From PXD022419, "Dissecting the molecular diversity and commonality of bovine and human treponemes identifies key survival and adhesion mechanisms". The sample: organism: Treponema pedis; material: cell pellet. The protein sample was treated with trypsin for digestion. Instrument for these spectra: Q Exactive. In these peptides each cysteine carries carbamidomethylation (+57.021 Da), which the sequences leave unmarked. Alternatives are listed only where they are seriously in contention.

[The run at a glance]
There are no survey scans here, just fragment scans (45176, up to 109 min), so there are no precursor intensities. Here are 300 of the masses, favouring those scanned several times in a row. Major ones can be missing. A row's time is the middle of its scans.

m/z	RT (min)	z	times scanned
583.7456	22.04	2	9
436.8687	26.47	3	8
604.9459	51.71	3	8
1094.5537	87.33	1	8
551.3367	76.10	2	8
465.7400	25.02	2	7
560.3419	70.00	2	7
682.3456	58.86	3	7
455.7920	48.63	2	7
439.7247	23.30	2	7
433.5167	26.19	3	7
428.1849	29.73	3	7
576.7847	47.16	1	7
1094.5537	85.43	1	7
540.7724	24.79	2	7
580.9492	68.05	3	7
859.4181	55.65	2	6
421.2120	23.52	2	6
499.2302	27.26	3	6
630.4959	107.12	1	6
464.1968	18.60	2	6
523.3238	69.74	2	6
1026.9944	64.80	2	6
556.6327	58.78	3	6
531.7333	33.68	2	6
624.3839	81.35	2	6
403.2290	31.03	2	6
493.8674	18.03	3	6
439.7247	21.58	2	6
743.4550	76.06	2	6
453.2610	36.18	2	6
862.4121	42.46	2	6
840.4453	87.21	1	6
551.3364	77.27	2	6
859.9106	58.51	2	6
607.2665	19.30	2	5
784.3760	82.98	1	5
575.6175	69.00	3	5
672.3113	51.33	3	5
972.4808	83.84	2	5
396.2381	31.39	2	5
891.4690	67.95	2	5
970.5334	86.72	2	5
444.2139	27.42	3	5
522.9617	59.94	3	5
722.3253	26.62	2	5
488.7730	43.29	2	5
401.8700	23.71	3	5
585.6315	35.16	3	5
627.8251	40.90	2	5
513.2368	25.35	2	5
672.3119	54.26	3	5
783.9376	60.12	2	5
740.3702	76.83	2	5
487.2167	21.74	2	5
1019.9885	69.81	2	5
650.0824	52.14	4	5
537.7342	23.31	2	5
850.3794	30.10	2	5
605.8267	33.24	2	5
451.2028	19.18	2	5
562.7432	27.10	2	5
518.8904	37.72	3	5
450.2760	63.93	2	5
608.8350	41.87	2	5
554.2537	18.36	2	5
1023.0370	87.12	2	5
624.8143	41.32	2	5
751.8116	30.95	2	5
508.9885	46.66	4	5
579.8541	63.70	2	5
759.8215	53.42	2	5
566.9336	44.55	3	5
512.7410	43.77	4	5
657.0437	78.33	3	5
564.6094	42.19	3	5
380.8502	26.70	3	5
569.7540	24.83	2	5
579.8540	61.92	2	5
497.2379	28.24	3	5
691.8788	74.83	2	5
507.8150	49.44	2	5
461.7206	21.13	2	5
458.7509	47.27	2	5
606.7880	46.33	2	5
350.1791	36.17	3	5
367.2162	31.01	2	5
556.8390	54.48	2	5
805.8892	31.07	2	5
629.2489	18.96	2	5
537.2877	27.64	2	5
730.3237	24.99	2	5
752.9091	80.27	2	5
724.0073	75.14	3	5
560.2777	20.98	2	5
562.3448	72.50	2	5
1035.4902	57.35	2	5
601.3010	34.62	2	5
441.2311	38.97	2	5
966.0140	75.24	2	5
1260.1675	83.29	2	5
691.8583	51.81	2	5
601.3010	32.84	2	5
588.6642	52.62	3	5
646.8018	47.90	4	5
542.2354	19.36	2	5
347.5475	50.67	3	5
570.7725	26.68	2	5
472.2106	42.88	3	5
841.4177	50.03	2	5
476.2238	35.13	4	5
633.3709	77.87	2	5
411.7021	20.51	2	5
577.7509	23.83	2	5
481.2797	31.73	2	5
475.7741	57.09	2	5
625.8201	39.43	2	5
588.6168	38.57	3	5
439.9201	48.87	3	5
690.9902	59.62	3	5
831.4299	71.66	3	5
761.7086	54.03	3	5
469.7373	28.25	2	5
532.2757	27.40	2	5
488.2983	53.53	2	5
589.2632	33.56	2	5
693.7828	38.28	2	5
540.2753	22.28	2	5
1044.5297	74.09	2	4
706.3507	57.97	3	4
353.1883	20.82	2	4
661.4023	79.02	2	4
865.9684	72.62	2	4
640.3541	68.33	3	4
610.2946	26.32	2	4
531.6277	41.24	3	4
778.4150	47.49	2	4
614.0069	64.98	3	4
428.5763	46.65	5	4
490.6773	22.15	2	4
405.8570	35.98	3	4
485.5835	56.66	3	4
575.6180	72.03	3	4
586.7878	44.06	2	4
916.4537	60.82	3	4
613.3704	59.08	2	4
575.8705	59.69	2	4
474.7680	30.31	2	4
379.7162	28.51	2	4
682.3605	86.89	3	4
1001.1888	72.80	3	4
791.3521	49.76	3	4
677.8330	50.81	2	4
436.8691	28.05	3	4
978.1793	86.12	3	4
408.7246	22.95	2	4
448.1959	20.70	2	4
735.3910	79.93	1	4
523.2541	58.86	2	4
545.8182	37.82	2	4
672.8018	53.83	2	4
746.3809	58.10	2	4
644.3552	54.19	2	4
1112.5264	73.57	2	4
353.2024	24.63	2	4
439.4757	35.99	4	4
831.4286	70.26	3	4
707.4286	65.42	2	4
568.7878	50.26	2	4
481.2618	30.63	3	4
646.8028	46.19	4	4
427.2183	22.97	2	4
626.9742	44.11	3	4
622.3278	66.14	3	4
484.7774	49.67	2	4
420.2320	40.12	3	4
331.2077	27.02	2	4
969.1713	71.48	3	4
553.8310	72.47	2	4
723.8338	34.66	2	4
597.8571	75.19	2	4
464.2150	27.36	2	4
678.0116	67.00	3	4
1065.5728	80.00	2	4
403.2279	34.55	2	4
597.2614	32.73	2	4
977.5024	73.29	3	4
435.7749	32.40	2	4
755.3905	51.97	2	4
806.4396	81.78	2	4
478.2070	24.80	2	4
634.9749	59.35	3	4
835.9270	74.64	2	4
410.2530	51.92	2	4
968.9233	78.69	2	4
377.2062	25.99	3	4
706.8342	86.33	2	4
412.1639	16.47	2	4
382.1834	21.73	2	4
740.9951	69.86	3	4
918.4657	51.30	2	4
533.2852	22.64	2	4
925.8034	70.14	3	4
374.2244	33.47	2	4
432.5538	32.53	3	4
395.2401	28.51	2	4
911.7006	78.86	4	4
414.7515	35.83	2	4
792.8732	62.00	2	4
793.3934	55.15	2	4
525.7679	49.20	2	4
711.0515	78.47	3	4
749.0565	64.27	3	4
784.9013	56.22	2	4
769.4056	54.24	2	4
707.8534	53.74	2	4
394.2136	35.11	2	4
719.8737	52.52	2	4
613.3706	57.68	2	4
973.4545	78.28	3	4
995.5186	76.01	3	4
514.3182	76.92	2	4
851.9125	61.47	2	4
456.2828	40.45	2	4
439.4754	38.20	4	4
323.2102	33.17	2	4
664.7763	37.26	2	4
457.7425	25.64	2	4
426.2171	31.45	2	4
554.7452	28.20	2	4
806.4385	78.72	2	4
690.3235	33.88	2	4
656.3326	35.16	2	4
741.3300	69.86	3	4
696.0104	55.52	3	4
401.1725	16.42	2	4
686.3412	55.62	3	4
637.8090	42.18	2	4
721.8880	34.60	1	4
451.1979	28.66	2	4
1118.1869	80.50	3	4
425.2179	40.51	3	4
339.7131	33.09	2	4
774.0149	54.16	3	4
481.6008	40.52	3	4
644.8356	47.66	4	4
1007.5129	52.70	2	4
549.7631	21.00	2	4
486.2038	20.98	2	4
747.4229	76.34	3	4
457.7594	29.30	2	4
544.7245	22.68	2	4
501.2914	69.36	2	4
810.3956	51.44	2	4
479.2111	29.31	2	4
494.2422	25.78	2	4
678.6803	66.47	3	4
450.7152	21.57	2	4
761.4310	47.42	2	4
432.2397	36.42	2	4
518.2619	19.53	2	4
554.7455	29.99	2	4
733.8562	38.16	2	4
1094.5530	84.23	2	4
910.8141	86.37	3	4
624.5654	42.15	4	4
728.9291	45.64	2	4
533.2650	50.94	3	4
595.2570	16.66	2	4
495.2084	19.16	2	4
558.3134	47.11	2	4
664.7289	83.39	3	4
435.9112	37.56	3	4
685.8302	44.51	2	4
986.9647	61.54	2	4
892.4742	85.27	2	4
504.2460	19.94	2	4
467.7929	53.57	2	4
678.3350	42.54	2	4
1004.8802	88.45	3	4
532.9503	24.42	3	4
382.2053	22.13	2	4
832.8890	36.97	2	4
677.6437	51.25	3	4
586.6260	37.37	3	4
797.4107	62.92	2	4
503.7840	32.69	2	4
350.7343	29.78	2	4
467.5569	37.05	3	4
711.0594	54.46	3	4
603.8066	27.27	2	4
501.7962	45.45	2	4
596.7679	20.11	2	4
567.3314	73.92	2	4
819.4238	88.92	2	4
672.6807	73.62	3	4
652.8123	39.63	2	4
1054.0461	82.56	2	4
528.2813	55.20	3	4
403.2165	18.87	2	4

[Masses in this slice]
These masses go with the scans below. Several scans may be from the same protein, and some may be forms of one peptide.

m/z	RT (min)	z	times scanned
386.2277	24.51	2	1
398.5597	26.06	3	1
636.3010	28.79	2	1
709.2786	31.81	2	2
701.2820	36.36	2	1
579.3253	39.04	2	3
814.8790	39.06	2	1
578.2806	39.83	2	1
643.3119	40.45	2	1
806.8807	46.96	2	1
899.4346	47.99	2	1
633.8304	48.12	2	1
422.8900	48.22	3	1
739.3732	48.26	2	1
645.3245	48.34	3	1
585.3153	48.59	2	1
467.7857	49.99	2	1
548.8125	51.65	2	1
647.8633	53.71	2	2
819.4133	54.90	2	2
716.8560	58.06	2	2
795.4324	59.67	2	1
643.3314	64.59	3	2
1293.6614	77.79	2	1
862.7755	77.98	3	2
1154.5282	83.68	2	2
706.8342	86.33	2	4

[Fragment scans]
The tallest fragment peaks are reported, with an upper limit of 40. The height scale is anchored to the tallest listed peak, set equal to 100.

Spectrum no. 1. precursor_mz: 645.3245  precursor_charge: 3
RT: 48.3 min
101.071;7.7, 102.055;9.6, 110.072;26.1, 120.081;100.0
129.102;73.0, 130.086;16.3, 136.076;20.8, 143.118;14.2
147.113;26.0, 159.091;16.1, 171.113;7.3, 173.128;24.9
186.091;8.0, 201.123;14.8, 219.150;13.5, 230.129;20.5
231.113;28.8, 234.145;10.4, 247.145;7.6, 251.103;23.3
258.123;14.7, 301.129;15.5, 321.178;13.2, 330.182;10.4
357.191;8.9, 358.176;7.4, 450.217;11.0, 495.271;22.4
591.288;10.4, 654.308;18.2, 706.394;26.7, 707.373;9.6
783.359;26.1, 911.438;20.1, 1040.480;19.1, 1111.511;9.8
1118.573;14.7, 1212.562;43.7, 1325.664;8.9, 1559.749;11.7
Leading candidate: QFVFSITAEKEGFESSK, 99%
Peak identities:
147.113 y1
234.145 y2
321.178 y3
450.217 y4
654.308 y6
783.359 y7
911.438 y8
1040.480 y9
1111.511 y10
1212.562 y11
1325.664 y12
1559.749 y14
129.102 y1-H2O
130.086 y1-NH3
258.123 b2-H2O
357.191 b3-H2O
358.176 b3-NH3
591.288 b5-H2O
101.071 a1
173.128 internal SI-CO
201.123 internal SI
219.150 internal FV-CO
247.145 internal FV
102.055 Imm-E
120.081 Imm-F

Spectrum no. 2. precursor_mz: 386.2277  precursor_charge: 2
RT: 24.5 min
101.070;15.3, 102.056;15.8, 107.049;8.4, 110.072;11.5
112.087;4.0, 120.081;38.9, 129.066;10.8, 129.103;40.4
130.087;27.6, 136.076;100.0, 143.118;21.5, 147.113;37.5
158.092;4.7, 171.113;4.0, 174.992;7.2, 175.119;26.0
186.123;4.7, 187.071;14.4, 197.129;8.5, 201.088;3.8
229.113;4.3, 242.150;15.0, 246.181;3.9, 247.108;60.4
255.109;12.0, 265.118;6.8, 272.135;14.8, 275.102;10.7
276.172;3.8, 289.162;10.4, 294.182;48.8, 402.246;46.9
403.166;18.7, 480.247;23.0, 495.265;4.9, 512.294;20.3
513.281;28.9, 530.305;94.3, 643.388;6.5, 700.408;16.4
Leading candidate: AGIQLNR, 99%
Peak identities:
175.119 y1
289.162 y2
402.246 y3
530.305 y4
643.388 y5
700.408 y6
129.066 b2
242.150 b3
158.092 y1-NH3
272.135 y2-NH3
512.294 y4-H2O
513.281 y4-NH3
101.070 a2
112.087 Imm-R-NH3

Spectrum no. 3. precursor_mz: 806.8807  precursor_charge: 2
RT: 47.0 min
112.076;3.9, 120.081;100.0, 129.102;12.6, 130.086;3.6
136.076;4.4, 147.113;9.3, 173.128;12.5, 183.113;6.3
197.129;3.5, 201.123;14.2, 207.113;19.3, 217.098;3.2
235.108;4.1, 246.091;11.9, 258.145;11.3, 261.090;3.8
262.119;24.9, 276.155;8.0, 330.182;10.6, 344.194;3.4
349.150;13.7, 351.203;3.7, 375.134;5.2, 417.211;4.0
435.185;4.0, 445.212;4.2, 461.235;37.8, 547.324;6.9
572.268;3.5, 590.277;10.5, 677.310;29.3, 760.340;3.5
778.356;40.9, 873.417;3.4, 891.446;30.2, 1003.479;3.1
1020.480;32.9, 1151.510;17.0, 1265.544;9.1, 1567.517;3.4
Leading candidate: ISFNMELTSEGQEK, 99%
Peak identities:
147.113 y1
276.155 y2
461.235 y4
590.277 y5
677.310 y6
778.356 y7
891.446 y8
1020.480 y9
201.123 b2
129.102 y1-H2O
130.086 y1-NH3
258.145 y2-H2O
572.268 y5-H2O
760.340 y7-H2O
183.113 b2-H2O
330.182 b3-H2O
445.212 b4-NH3
173.128 a2
207.113 internal SF-CO
217.098 internal SF-H2O
235.108 internal SF
246.091 internal NM
261.090 internal ME
262.119 internal FN
349.150 internal SFN
375.134 internal NME
120.081 Imm-F

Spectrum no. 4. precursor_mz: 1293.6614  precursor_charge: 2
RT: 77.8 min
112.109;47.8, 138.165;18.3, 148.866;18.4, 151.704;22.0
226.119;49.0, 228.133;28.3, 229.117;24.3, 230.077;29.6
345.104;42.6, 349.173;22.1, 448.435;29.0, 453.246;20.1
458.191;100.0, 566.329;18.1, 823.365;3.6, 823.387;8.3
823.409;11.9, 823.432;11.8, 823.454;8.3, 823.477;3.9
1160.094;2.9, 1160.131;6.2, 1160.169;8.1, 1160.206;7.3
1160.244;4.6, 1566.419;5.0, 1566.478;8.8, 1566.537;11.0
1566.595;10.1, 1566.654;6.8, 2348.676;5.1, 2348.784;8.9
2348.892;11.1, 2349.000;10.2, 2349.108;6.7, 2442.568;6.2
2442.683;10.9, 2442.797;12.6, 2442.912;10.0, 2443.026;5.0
Leading candidate: LDNDIVPQINILWDNPYTISDK, 60%; alternatively something else, 40%
Peak identities:
349.173 y3
823.409 y7
229.117 b2
458.191 b4
345.104 internal DND
453.246 internal PQIN
566.329 internal PQINI

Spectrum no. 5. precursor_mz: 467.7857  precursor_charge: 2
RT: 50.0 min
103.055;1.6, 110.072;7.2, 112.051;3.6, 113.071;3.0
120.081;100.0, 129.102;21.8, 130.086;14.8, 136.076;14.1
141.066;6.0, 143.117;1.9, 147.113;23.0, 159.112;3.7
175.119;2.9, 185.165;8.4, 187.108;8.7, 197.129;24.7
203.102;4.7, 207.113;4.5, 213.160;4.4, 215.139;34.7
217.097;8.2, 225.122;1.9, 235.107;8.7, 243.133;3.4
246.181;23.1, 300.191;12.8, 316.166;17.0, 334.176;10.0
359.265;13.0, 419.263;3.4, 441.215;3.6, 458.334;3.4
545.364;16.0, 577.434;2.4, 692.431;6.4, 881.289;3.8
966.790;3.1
Leading candidate: ELFSVIVK, 99%
Peak identities:
147.113 y1
246.181 y2
359.265 y3
458.334 y4
545.364 y5
692.431 y6
243.133 b2
129.102 y1-H2O
130.086 y1-NH3
225.122 b2-H2O
215.139 a2
159.112 internal SV-CO
185.165 internal VI-CO
187.108 internal SV
207.113 internal FS-CO
213.160 internal VI
217.097 internal FS-H2O
235.107 internal FS
300.191 internal SVI
316.166 internal FSV-H2O
334.176 internal FSV
120.081 Imm-F

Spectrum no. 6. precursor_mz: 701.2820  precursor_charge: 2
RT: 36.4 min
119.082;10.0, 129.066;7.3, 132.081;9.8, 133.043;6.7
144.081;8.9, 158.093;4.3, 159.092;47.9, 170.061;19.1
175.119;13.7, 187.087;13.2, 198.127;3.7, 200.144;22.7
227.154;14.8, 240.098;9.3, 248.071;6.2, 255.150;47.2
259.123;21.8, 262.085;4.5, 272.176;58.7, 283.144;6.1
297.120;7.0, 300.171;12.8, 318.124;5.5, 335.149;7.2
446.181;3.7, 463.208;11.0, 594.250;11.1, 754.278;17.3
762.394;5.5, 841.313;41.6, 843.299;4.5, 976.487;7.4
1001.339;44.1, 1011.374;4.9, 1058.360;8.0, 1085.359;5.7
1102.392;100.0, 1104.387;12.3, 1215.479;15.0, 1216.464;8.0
Leading candidate: WLTCSCMQCR, 99%
Peak identities:
175.119 y1
335.149 y2
463.208 y3
594.250 y4
754.278 y5
841.313 y6
1001.339 y7
1102.392 y8
1215.479 y9
300.171 b2
158.093 y1-NH3
318.124 y2-NH3
446.181 y3-NH3
1085.359 y8-NH3
272.176 a2
248.071 internal CS
262.085 internal TC
133.043 Imm-C(cam)
159.092 Imm-W

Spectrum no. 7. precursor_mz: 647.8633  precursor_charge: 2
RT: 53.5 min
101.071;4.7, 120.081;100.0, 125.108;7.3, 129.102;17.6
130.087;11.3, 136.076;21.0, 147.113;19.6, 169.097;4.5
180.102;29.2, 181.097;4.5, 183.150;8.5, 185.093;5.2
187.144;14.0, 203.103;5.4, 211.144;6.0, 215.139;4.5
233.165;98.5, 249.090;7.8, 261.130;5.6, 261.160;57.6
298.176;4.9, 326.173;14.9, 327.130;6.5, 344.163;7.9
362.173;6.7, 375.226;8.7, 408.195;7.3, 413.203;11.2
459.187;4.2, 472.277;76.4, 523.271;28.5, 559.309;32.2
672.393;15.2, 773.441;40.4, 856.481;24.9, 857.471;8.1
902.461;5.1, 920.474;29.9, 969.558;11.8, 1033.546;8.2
Leading candidate: no reliable match
A peptide near this m/z would explain some peaks: IFIM(+15.99)TLSPIDK, 2+, precursor 647.36. Ions: y1 147.113, b2 261.160, y3 375.226, y4 472.277, y5 559.309, y6 672.393, y7 773.441, y8 920.474

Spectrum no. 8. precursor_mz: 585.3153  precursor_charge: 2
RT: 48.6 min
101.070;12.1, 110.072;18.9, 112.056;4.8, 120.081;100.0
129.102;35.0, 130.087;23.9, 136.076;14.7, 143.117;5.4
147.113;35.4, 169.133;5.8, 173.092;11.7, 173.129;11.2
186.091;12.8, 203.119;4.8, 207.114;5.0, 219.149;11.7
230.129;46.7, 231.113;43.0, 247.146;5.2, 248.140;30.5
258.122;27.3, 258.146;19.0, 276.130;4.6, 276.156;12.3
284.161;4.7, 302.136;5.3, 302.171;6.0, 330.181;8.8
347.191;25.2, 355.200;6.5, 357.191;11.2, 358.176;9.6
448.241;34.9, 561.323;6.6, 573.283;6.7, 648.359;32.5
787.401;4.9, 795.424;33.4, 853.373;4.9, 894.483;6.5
Against scan 1, this peptide measures about 764.34 Da lighter. Shared peaks include scan 1's y1. Moved by the same mass: scan 1's y12 to 561.323 (y5 here), y14 to 795.424 (y7 here).
Leading candidate: QFVFSITAEK, 99%
Peak identities:
147.113 y1
276.156 y2
347.191 y3
448.241 y4
561.323 y5
648.359 y6
795.424 y7
276.130 b2
894.483 b8
129.102 y1-H2O
130.087 y1-NH3
258.146 y2-H2O
258.122 b2-H2O
357.191 b3-H2O
358.176 b3-NH3
101.070 a1
248.140 a2
173.092 internal TA
219.149 internal FV-CO
247.146 internal FV
284.161 internal SIT-H2O
302.136 internal TAE
302.171 internal SIT
120.081 Imm-F

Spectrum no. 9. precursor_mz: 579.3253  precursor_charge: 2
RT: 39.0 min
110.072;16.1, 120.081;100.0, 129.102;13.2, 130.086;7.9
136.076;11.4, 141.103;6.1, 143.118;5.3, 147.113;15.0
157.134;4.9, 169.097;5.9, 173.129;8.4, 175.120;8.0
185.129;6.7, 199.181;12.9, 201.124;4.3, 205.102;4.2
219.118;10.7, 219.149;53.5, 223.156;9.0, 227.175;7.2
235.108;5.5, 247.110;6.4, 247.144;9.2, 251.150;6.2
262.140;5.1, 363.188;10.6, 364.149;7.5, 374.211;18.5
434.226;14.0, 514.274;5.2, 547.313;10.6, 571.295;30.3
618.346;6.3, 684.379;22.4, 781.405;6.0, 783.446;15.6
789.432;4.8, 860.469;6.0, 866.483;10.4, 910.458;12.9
Leading candidate: SIPAIEEGITK, 90%
Peak identities:
147.113 y1
547.313 y5
789.432 y7
860.469 y8
201.124 b2
129.102 y1-H2O
130.086 y1-NH3
173.129 a2
Likely interfering peptide: LIM(+15.99)VIGGGGPAR, 2+, precursor 578.83. Ions: y1 175.120, b2 227.175, b3 374.211, y6 514.274, y7 571.295, y8 684.379, y9 783.446

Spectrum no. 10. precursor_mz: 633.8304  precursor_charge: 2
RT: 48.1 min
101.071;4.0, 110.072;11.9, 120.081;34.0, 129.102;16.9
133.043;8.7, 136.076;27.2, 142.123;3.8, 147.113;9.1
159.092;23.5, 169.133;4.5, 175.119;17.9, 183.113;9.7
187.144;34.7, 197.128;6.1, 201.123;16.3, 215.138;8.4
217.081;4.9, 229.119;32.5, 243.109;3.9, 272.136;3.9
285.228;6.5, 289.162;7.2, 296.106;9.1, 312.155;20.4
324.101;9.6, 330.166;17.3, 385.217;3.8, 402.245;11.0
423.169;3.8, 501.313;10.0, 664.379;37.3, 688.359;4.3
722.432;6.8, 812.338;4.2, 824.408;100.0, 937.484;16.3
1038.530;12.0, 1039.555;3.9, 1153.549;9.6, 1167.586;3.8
Leading candidate: LDTICYVLNR, 99%
Peak identities:
175.119 y1
289.162 y2
402.245 y3
501.313 y4
664.379 y5
824.408 y6
937.484 y7
1038.530 y8
229.119 b2
330.166 b3
272.136 y2-NH3
385.217 y3-NH3
312.155 b3-H2O
201.123 a2
187.144 internal TI-CO
197.128 internal TI-H2O
215.138 internal TI
217.081 internal DT
296.106 internal CY-CO
324.101 internal CY
423.169 internal CYV
133.043 Imm-C(cam)
136.076 Imm-Y

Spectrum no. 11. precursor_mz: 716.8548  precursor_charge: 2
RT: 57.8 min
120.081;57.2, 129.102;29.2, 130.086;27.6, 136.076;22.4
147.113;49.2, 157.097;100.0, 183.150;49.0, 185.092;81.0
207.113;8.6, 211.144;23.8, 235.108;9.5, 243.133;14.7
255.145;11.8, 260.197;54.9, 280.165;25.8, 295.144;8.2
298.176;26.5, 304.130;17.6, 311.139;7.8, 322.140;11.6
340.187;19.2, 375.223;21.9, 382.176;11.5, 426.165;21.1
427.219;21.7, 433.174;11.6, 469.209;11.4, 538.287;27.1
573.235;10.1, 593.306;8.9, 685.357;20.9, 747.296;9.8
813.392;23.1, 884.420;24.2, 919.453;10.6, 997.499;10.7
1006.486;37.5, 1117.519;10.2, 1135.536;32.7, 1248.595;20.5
Leading candidate: SPLESSFFYDIK, 99%
Peak identities:
147.113 y1
260.197 y2
375.223 y3
538.287 y4
685.357 y5
919.453 y7
1006.486 y8
1135.536 y9
185.092 b2
298.176 b3
427.219 b4
129.102 y1-H2O
130.086 y1-NH3
1117.519 y9-H2O
280.165 b3-H2O
157.097 a2
183.150 internal PL-CO
207.113 internal SF-CO
211.144 internal PL
235.108 internal SF
243.133 internal LE
295.144 internal FF
304.130 internal SSF-H2O
311.139 internal FY
322.140 internal SSF
340.187 internal PLE
382.176 internal SFF
426.165 internal FYD
469.209 internal SSFF
573.235 internal FFYD
120.081 Imm-F
136.076 Imm-Y

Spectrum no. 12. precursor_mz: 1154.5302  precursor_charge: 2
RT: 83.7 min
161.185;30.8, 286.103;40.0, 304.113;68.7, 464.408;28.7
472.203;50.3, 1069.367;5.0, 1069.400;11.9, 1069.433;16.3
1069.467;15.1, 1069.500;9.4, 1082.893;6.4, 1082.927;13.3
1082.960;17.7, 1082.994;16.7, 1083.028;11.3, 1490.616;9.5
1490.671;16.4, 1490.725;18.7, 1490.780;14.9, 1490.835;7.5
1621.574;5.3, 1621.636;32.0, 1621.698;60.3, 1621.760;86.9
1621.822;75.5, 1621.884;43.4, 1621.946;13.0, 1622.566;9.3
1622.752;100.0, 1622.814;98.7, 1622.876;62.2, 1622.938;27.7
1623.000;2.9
Leading candidate: not identified

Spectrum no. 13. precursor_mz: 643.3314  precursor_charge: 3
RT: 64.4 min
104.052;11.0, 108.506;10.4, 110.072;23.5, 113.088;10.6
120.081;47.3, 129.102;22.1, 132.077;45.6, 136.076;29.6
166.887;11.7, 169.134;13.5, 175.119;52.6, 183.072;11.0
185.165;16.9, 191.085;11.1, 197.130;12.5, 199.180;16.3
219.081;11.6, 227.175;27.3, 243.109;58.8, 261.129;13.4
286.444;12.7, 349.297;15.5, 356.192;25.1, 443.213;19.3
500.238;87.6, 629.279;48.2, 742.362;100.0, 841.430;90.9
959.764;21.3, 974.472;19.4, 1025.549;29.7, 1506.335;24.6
Leading candidate: NQIM(+15.99)ADITALVIEGMHR, 99%
Peak identities:
175.119 y1
443.213 y3
500.238 y4
629.279 y5
742.362 y6
841.430 y7
1025.549 y9
243.109 b2
356.192 b3
974.472 b9
191.085 internal M(+15.99)A-CO
219.081 internal M(+15.99)A
104.052 Imm-M
110.072 Imm-H

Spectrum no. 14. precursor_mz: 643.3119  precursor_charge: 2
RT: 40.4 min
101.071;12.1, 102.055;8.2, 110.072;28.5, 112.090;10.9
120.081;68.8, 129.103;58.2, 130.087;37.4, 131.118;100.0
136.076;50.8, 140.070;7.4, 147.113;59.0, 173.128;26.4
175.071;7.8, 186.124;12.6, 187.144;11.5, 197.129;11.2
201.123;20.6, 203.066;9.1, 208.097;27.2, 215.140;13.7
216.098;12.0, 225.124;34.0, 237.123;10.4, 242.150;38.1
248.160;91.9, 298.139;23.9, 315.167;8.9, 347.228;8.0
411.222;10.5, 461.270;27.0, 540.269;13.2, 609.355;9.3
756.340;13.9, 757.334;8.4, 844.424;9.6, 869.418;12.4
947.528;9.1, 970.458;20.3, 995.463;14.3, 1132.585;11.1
Leading candidate: DSLTITDEYTK, 99%
Peak identities:
147.113 y1
248.160 y2
411.222 y3
540.269 y4
756.340 y6
869.418 y7
970.458 y8
203.066 b2
129.103 y1-H2O
130.087 y1-NH3
298.139 b3-H2O
175.071 a2
102.055 Imm-E
136.076 Imm-Y

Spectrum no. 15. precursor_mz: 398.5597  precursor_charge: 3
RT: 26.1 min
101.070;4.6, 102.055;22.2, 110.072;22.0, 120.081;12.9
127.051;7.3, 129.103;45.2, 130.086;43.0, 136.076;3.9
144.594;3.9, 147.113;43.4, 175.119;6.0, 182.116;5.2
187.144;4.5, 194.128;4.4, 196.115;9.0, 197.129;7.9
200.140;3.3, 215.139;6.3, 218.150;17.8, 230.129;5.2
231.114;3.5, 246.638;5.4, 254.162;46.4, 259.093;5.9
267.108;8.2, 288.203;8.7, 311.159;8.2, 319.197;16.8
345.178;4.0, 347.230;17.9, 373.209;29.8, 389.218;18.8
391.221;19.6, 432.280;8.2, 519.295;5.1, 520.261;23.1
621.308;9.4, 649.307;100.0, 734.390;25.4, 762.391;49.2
Leading candidate: RPHEEIITAK, 99%
Peak identities:
147.113 y1
218.150 y2
319.197 y3
432.280 y4
254.162 b2
391.221 b3
196.115 b3²⁺
520.261 b4
649.307 b5
762.391 b6
129.103 y1-H2O
130.086 y1-NH3
200.140 y2-H2O
373.209 b3-H2O
621.308 a5
187.144 internal IT-CO
197.129 internal IT-H2O
215.139 internal IT
259.093 internal EE
267.108 internal HE
102.055 Imm-E
110.072 Imm-H

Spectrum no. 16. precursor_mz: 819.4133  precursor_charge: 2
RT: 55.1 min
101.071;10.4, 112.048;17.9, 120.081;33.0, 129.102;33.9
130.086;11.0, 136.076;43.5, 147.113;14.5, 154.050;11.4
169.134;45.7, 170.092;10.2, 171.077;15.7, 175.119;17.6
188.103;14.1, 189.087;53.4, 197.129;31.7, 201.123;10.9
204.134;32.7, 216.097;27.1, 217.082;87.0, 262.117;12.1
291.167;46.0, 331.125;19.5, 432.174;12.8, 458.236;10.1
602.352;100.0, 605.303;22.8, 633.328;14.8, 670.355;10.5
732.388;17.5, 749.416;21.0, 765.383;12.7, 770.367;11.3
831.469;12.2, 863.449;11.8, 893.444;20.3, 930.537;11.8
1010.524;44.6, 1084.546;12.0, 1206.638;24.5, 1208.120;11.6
Leading candidate: SENTPVFNFPTISGK, 99%
Peak identities:
147.113 y1
204.134 y2
291.167 y3
602.352 y6
749.416 y7
863.449 y8
1010.524 y9
1206.638 y11
217.082 b2
331.125 b3
432.174 b4
129.102 y1-H2O
130.086 y1-NH3
732.388 y7-NH3
189.087 a2
169.134 internal PV-CO
188.103 internal NT-CO
197.129 internal PV
201.123 internal IS
216.097 internal NT
262.117 internal FN
458.236 internal PVFN
120.081 Imm-F

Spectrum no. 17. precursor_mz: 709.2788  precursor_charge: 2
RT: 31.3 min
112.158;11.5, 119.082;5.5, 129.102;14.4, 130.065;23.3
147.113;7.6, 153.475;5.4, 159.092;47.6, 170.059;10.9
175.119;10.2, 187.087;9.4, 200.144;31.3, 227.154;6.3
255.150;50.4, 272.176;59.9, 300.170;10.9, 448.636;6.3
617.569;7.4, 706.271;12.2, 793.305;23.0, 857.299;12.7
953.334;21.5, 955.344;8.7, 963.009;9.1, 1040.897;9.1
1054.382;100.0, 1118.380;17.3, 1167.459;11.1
Relative to scan 6, this peptide measures about 15.99 Da heavier. Recurring here: that scan's b2 and y1. Moved by the same mass: that scan's y6 to 857.299, y8 to 1118.380.
Leading candidate: WLTCSCM(+15.99)QCR, 90%
Peak identities:
175.119 y1
857.299 y6
1118.380 y8
300.170 b2
955.344 b7
706.271 y5-CH4SO
793.305 y6-CH4SO
953.334 y7-CH4SO
1054.382 y8-CH4SO
272.176 a2
159.092 Imm-W

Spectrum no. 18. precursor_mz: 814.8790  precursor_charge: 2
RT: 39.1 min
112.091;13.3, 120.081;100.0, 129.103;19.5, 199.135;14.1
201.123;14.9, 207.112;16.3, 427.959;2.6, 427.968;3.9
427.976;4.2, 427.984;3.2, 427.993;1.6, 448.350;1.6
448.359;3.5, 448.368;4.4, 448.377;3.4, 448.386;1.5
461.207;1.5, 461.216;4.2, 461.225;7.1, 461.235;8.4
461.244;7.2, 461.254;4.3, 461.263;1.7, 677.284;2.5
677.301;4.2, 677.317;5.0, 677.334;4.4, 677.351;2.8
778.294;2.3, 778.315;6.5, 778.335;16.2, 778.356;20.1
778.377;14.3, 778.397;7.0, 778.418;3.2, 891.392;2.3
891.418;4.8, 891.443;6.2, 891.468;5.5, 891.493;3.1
Against scan 3, this peptide measures about 16.00 Da heavier. The peaks in common include that scan's b2, y4, y7 and y8.
Leading candidate: ISFNM(+15.99)ELTSEGQEK, 90%
Peak identities:
461.235 y4
778.356 y7
891.443 y8
201.123 b2
129.103 y1-H2O
120.081 Imm-F

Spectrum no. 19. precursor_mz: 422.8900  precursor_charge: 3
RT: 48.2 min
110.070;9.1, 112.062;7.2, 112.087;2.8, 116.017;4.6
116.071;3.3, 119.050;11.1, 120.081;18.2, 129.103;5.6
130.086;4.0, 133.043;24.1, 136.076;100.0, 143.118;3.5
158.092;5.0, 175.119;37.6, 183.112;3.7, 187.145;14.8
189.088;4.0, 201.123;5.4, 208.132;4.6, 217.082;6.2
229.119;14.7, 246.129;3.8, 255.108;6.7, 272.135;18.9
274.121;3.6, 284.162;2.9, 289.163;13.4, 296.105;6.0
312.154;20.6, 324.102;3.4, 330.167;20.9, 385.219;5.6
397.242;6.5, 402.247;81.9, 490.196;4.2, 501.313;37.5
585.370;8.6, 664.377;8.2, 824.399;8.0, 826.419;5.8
The same neutral mass as scan 10, at another charge and at about the same time. Recurring here: that scan's b2, b3, y1, y2, y3, y4 and y5.
Leading candidate: LDTICYVLNR, 99%
Peak identities:
175.119 y1
289.163 y2
402.247 y3
501.313 y4
664.377 y5
229.119 b2
330.167 b3
158.092 y1-NH3
272.135 y2-NH3
385.219 y3-NH3
312.154 b3-H2O
201.123 a2
189.088 internal DT-CO
217.082 internal DT
246.129 internal IC-CO
274.121 internal IC
296.105 internal CY-CO
324.102 internal CY
490.196 internal DTIC
112.087 Imm-R-NH3
133.043 Imm-C(cam)
136.076 Imm-Y

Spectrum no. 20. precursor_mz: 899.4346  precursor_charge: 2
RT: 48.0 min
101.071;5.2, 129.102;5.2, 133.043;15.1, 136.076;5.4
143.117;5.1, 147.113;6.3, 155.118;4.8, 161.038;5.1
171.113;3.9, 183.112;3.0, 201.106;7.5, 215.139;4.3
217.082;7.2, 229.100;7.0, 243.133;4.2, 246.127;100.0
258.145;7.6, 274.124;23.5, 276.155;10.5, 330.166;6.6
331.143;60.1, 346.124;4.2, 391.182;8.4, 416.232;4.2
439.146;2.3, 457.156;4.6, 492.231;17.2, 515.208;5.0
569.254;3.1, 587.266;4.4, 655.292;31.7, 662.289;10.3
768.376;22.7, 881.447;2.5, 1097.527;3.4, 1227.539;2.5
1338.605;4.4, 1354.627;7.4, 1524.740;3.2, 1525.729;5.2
Leading candidate: unassigned

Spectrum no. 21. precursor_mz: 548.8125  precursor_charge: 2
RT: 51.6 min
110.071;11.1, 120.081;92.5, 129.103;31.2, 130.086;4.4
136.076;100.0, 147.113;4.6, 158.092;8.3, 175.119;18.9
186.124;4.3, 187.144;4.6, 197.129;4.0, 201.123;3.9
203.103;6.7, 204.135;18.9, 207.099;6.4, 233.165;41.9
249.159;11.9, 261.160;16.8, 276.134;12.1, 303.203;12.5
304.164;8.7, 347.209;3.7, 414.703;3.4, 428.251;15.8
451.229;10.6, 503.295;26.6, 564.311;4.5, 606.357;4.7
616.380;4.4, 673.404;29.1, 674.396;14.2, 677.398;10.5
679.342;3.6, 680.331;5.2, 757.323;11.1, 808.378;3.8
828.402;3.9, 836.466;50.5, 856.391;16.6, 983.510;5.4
Leading candidate: LFYGIGTIGR, 99%
Peak identities:
175.119 y1
503.295 y5
616.380 y6
673.404 y7
836.466 y8
261.160 b2
158.092 y1-NH3
233.165 a2
120.081 Imm-F
136.076 Imm-Y
Likely interfering peptide: AKFEQMTEDLFER, 3+, precursor 548.60. Ions: y2 304.164, b3 347.209, y3 451.229, y4 564.311, y5 679.342

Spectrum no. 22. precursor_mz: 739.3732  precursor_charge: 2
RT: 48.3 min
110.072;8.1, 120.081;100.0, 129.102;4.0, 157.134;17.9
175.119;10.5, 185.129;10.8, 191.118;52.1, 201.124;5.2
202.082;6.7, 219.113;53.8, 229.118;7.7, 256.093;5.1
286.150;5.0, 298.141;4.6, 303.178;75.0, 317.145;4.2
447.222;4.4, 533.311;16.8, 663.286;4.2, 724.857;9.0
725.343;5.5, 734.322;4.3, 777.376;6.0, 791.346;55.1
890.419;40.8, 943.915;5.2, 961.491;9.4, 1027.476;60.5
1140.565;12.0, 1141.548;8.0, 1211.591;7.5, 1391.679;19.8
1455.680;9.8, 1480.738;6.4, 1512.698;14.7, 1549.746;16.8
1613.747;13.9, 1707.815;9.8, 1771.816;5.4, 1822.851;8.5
Leading candidate: ALSNMAIEDPAAFK, 90%
Peak identities:
533.311 y5
777.376 y7
961.491 y9
185.129 b2
129.102 y1-H2O
157.134 a2
120.081 Imm-F
Likely interfering peptide: FALDSATGPM(+15.99)ALHVGANMDQR, 3+, precursor 740.02. Ions: y1 175.119, b2 219.113, y2 303.178, b4 447.222, y5 663.286, y6 734.322, y7 791.346, y8 890.419, y9 1027.476, y10 1140.565, y11 1211.591, y13 1455.680, y14 1512.698, y15 1613.747, y17 1771.816

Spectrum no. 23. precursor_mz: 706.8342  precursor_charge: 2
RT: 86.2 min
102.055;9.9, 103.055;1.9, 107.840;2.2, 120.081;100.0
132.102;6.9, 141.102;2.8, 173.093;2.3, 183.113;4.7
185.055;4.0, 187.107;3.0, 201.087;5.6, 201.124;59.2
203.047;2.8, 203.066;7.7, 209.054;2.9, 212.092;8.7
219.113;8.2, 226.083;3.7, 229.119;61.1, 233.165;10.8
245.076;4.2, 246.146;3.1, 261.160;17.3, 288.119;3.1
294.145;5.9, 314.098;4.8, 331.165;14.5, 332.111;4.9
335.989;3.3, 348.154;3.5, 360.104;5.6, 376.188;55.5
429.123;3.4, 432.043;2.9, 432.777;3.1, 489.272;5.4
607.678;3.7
Leading candidate: DLFLFAESDENI, 90%
Peak identities:
132.102 y1
246.146 y2
229.119 b2
376.188 b3
489.272 b4
201.124 a2
173.093 internal AE-CO
185.055 internal SD-H2O
201.087 internal AE
203.066 internal SD
219.113 internal FA
233.165 internal LF-CO
245.076 internal DE
261.160 internal LF
288.119 internal AES
314.098 internal ESD-H2O
332.111 internal ESD
348.154 internal FAE
102.055 Imm-E
120.081 Imm-F

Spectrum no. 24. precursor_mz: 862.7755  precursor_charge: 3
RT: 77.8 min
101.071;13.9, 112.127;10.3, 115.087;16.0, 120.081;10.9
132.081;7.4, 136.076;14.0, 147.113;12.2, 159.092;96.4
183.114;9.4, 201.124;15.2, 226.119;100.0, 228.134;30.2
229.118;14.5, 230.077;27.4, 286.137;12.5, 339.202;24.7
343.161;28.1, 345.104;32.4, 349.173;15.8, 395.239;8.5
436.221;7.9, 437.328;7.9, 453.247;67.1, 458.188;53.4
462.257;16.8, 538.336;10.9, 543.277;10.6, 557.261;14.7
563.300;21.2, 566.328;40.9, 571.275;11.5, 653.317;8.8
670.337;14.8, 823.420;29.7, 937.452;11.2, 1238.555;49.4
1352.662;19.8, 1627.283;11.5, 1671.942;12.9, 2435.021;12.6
Leading candidate: LDNDIVPQINILWDNPYTISDK, 99%
Peak identities:
147.113 y1
349.173 y3
462.257 y4
563.300 y5
823.420 y7
937.452 y8
1238.555 y10
229.118 b2
343.161 b3
458.188 b4
571.275 b5
670.337 b6
653.317 b6-NH3
201.124 a2
543.277 a5
226.119 internal PQ
228.134 internal IN
230.077 internal DN
339.202 internal PQI
345.104 internal DND
453.247 internal PQIN
566.328 internal PQINI
101.071 Imm-Q
136.076 Imm-Y
159.092 Imm-W

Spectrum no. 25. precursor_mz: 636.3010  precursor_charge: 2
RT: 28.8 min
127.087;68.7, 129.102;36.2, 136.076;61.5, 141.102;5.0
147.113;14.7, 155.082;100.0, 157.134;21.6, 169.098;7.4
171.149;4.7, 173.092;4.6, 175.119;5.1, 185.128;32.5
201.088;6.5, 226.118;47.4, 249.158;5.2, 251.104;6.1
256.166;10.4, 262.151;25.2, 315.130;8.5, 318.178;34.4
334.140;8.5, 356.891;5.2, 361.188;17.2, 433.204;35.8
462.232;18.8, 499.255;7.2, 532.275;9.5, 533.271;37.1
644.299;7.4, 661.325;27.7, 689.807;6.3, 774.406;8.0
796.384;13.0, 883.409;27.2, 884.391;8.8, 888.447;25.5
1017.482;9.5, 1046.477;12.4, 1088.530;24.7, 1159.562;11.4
Leading candidate: GPAYSYTVDGNK, 99%
Peak identities:
147.113 y1
318.178 y3
433.204 y4
532.275 y5
796.384 y7
883.409 y8
1046.477 y9
155.082 b2
226.118 b3
129.102 y1-H2O
127.087 a2
141.102 internal PA-CO
169.098 internal PA
251.104 internal YS
136.076 Imm-Y

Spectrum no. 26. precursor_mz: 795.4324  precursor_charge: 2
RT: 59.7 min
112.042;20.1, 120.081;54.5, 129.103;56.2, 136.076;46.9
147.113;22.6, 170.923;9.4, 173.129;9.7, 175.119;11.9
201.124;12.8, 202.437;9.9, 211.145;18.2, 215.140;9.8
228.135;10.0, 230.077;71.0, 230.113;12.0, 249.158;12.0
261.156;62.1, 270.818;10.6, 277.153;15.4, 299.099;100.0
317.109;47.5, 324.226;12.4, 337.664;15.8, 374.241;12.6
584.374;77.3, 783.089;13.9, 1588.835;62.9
Leading candidate: NDSITFSLQPLINK, 90%
Peak identities:
147.113 y1
261.156 y2
374.241 y3
584.374 y5
230.077 b2
317.109 b3
129.103 y1-H2O
299.099 b3-H2O
173.129 internal SI-CO
201.124 internal SI
211.145 internal PL
215.140 internal IT
228.135 internal IN
324.226 internal PLI
120.081 Imm-F

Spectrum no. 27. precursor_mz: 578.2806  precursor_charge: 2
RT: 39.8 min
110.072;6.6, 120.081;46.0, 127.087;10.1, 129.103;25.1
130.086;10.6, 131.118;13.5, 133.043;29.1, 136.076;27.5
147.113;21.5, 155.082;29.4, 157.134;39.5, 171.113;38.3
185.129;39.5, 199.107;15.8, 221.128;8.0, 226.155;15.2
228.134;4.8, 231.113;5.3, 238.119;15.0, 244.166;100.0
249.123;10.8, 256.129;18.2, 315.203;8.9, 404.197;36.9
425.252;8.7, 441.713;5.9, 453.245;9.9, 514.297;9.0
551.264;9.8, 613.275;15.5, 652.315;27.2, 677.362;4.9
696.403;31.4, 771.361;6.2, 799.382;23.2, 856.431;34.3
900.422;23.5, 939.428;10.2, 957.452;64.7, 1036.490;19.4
Leading candidate: TPGTFTFCPK, 99%
Peak identities:
147.113 y1
244.166 y2
404.197 y3
551.264 y4
652.315 y5
799.382 y6
900.422 y7
957.452 y8
199.107 b2
256.129 b3
129.103 y1-H2O
130.086 y1-NH3
226.155 y2-H2O
441.713 y7-H2O²⁺
1036.490 y9-H2O
238.119 b3-H2O
171.113 a2
228.134 a3
127.087 internal PG-CO
155.082 internal PG
221.128 internal TF-CO
231.113 internal TF-H2O
249.123 internal TF
120.081 Imm-F
133.043 Imm-C(cam)

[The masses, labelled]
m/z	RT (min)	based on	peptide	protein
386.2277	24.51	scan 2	AGIQLNR	rplT
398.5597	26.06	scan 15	RPHEEIITAK	Late competence development protein ComFB (S6A514)
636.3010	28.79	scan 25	GPAYSYTVDGNK	Lipocalin-like domain-containing protein (S5ZKL8)
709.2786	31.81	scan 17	WLTCSCM(+15.99)QCR	Late competence development protein ComFB (S6A514)
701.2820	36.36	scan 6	WLTCSCMQCR	Late competence development protein ComFB (S6A514)
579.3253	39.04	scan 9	SIPAIEEGITK	Late competence development protein ComFB (S6A514)
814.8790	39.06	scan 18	ISFNM(+15.99)ELTSEGQEK	Late competence development protein ComFB (S6A514)
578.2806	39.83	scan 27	TPGTFTFCPK	Late competence development protein ComFB (S6A514)
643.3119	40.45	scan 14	DSLTITDEYTK	Lipocalin-like domain-containing protein (S5ZKL8)
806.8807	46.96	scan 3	ISFNMELTSEGQEK	Late competence development protein ComFB (S6A514)
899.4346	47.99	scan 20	unlabelled	-
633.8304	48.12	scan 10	LDTICYVLNR	Late competence development protein ComFB (S6A514)
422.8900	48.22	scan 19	LDTICYVLNR	Late competence development protein ComFB (S6A514)
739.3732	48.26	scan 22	ALSNMAIEDPAAFK	rplT
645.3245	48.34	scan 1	QFVFSITAEKEGFESSK	Late competence development protein ComFB (S6A514)
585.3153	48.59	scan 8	QFVFSITAEK	Late competence development protein ComFB (S6A514)
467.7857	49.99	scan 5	ELFSVIVK	Sugar (Glycoside-Pentoside-hexuronide)transporter (S5ZVS7)
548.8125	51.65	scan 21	LFYGIGTIGR	Sugar (Glycoside-Pentoside-hexuronide)transporter (S5ZVS7)
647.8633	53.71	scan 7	unlabelled	-
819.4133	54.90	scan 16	SENTPVFNFPTISGK	Late competence development protein ComFB (S6A514)
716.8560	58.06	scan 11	SPLESSFFYDIK	Late competence development protein ComFB (S6A514)
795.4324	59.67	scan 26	NDSITFSLQPLINK	Sugar (Glycoside-Pentoside-hexuronide)transporter (S5ZVS7)
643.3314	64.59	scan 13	NQIM(+15.99)ADITALVIEGMHR	Late competence development protein ComFB (S6A514)
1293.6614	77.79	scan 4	LDNDIVPQINILWDNPYTISDK (uncertain)	Late competence development protein ComFB (S6A514), if the peptide is right
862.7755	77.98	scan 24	LDNDIVPQINILWDNPYTISDK	Late competence development protein ComFB (S6A514)
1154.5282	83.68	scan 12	unlabelled	-
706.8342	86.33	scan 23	DLFLFAESDENI	Late competence development protein ComFB (S6A514)

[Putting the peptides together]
- Scans 1, 3, 6, 8, 9, 10, 11, 13, 15, 16, 17, 18, 19, 23, 24 and 27: 13 peptides of Late competence development protein ComFB (TPE_2529, S6A514, Treponema pedis). These scans cover residues 23-42, 66-82, 88-112 and 131-228 of its 228 residues. Scan 4 may belong here too.
- Scans 2 and 22: 2 peptides of 50S ribosomal protein L20 (rplT, S5ZX31, Treponema pedis). These scans cover residues 67-73 and 75-88 of its 100 residues.
- Scans 5, 21 and 26: 3 peptides of Sugar (Glycoside-Pentoside-hexuronide)transporter (TPE_1946, S5ZVS7, Treponema pedis). These scans cover residues 4-13, 218-225 and 356-369 of its 444 residues.
- Scans 14 and 25: 2 peptides of Lipocalin-like domain-containing protein (TPE_0596, S5ZKL8, Treponema pedis). These scans cover residues 133-144 and 160-170 of its 201 residues.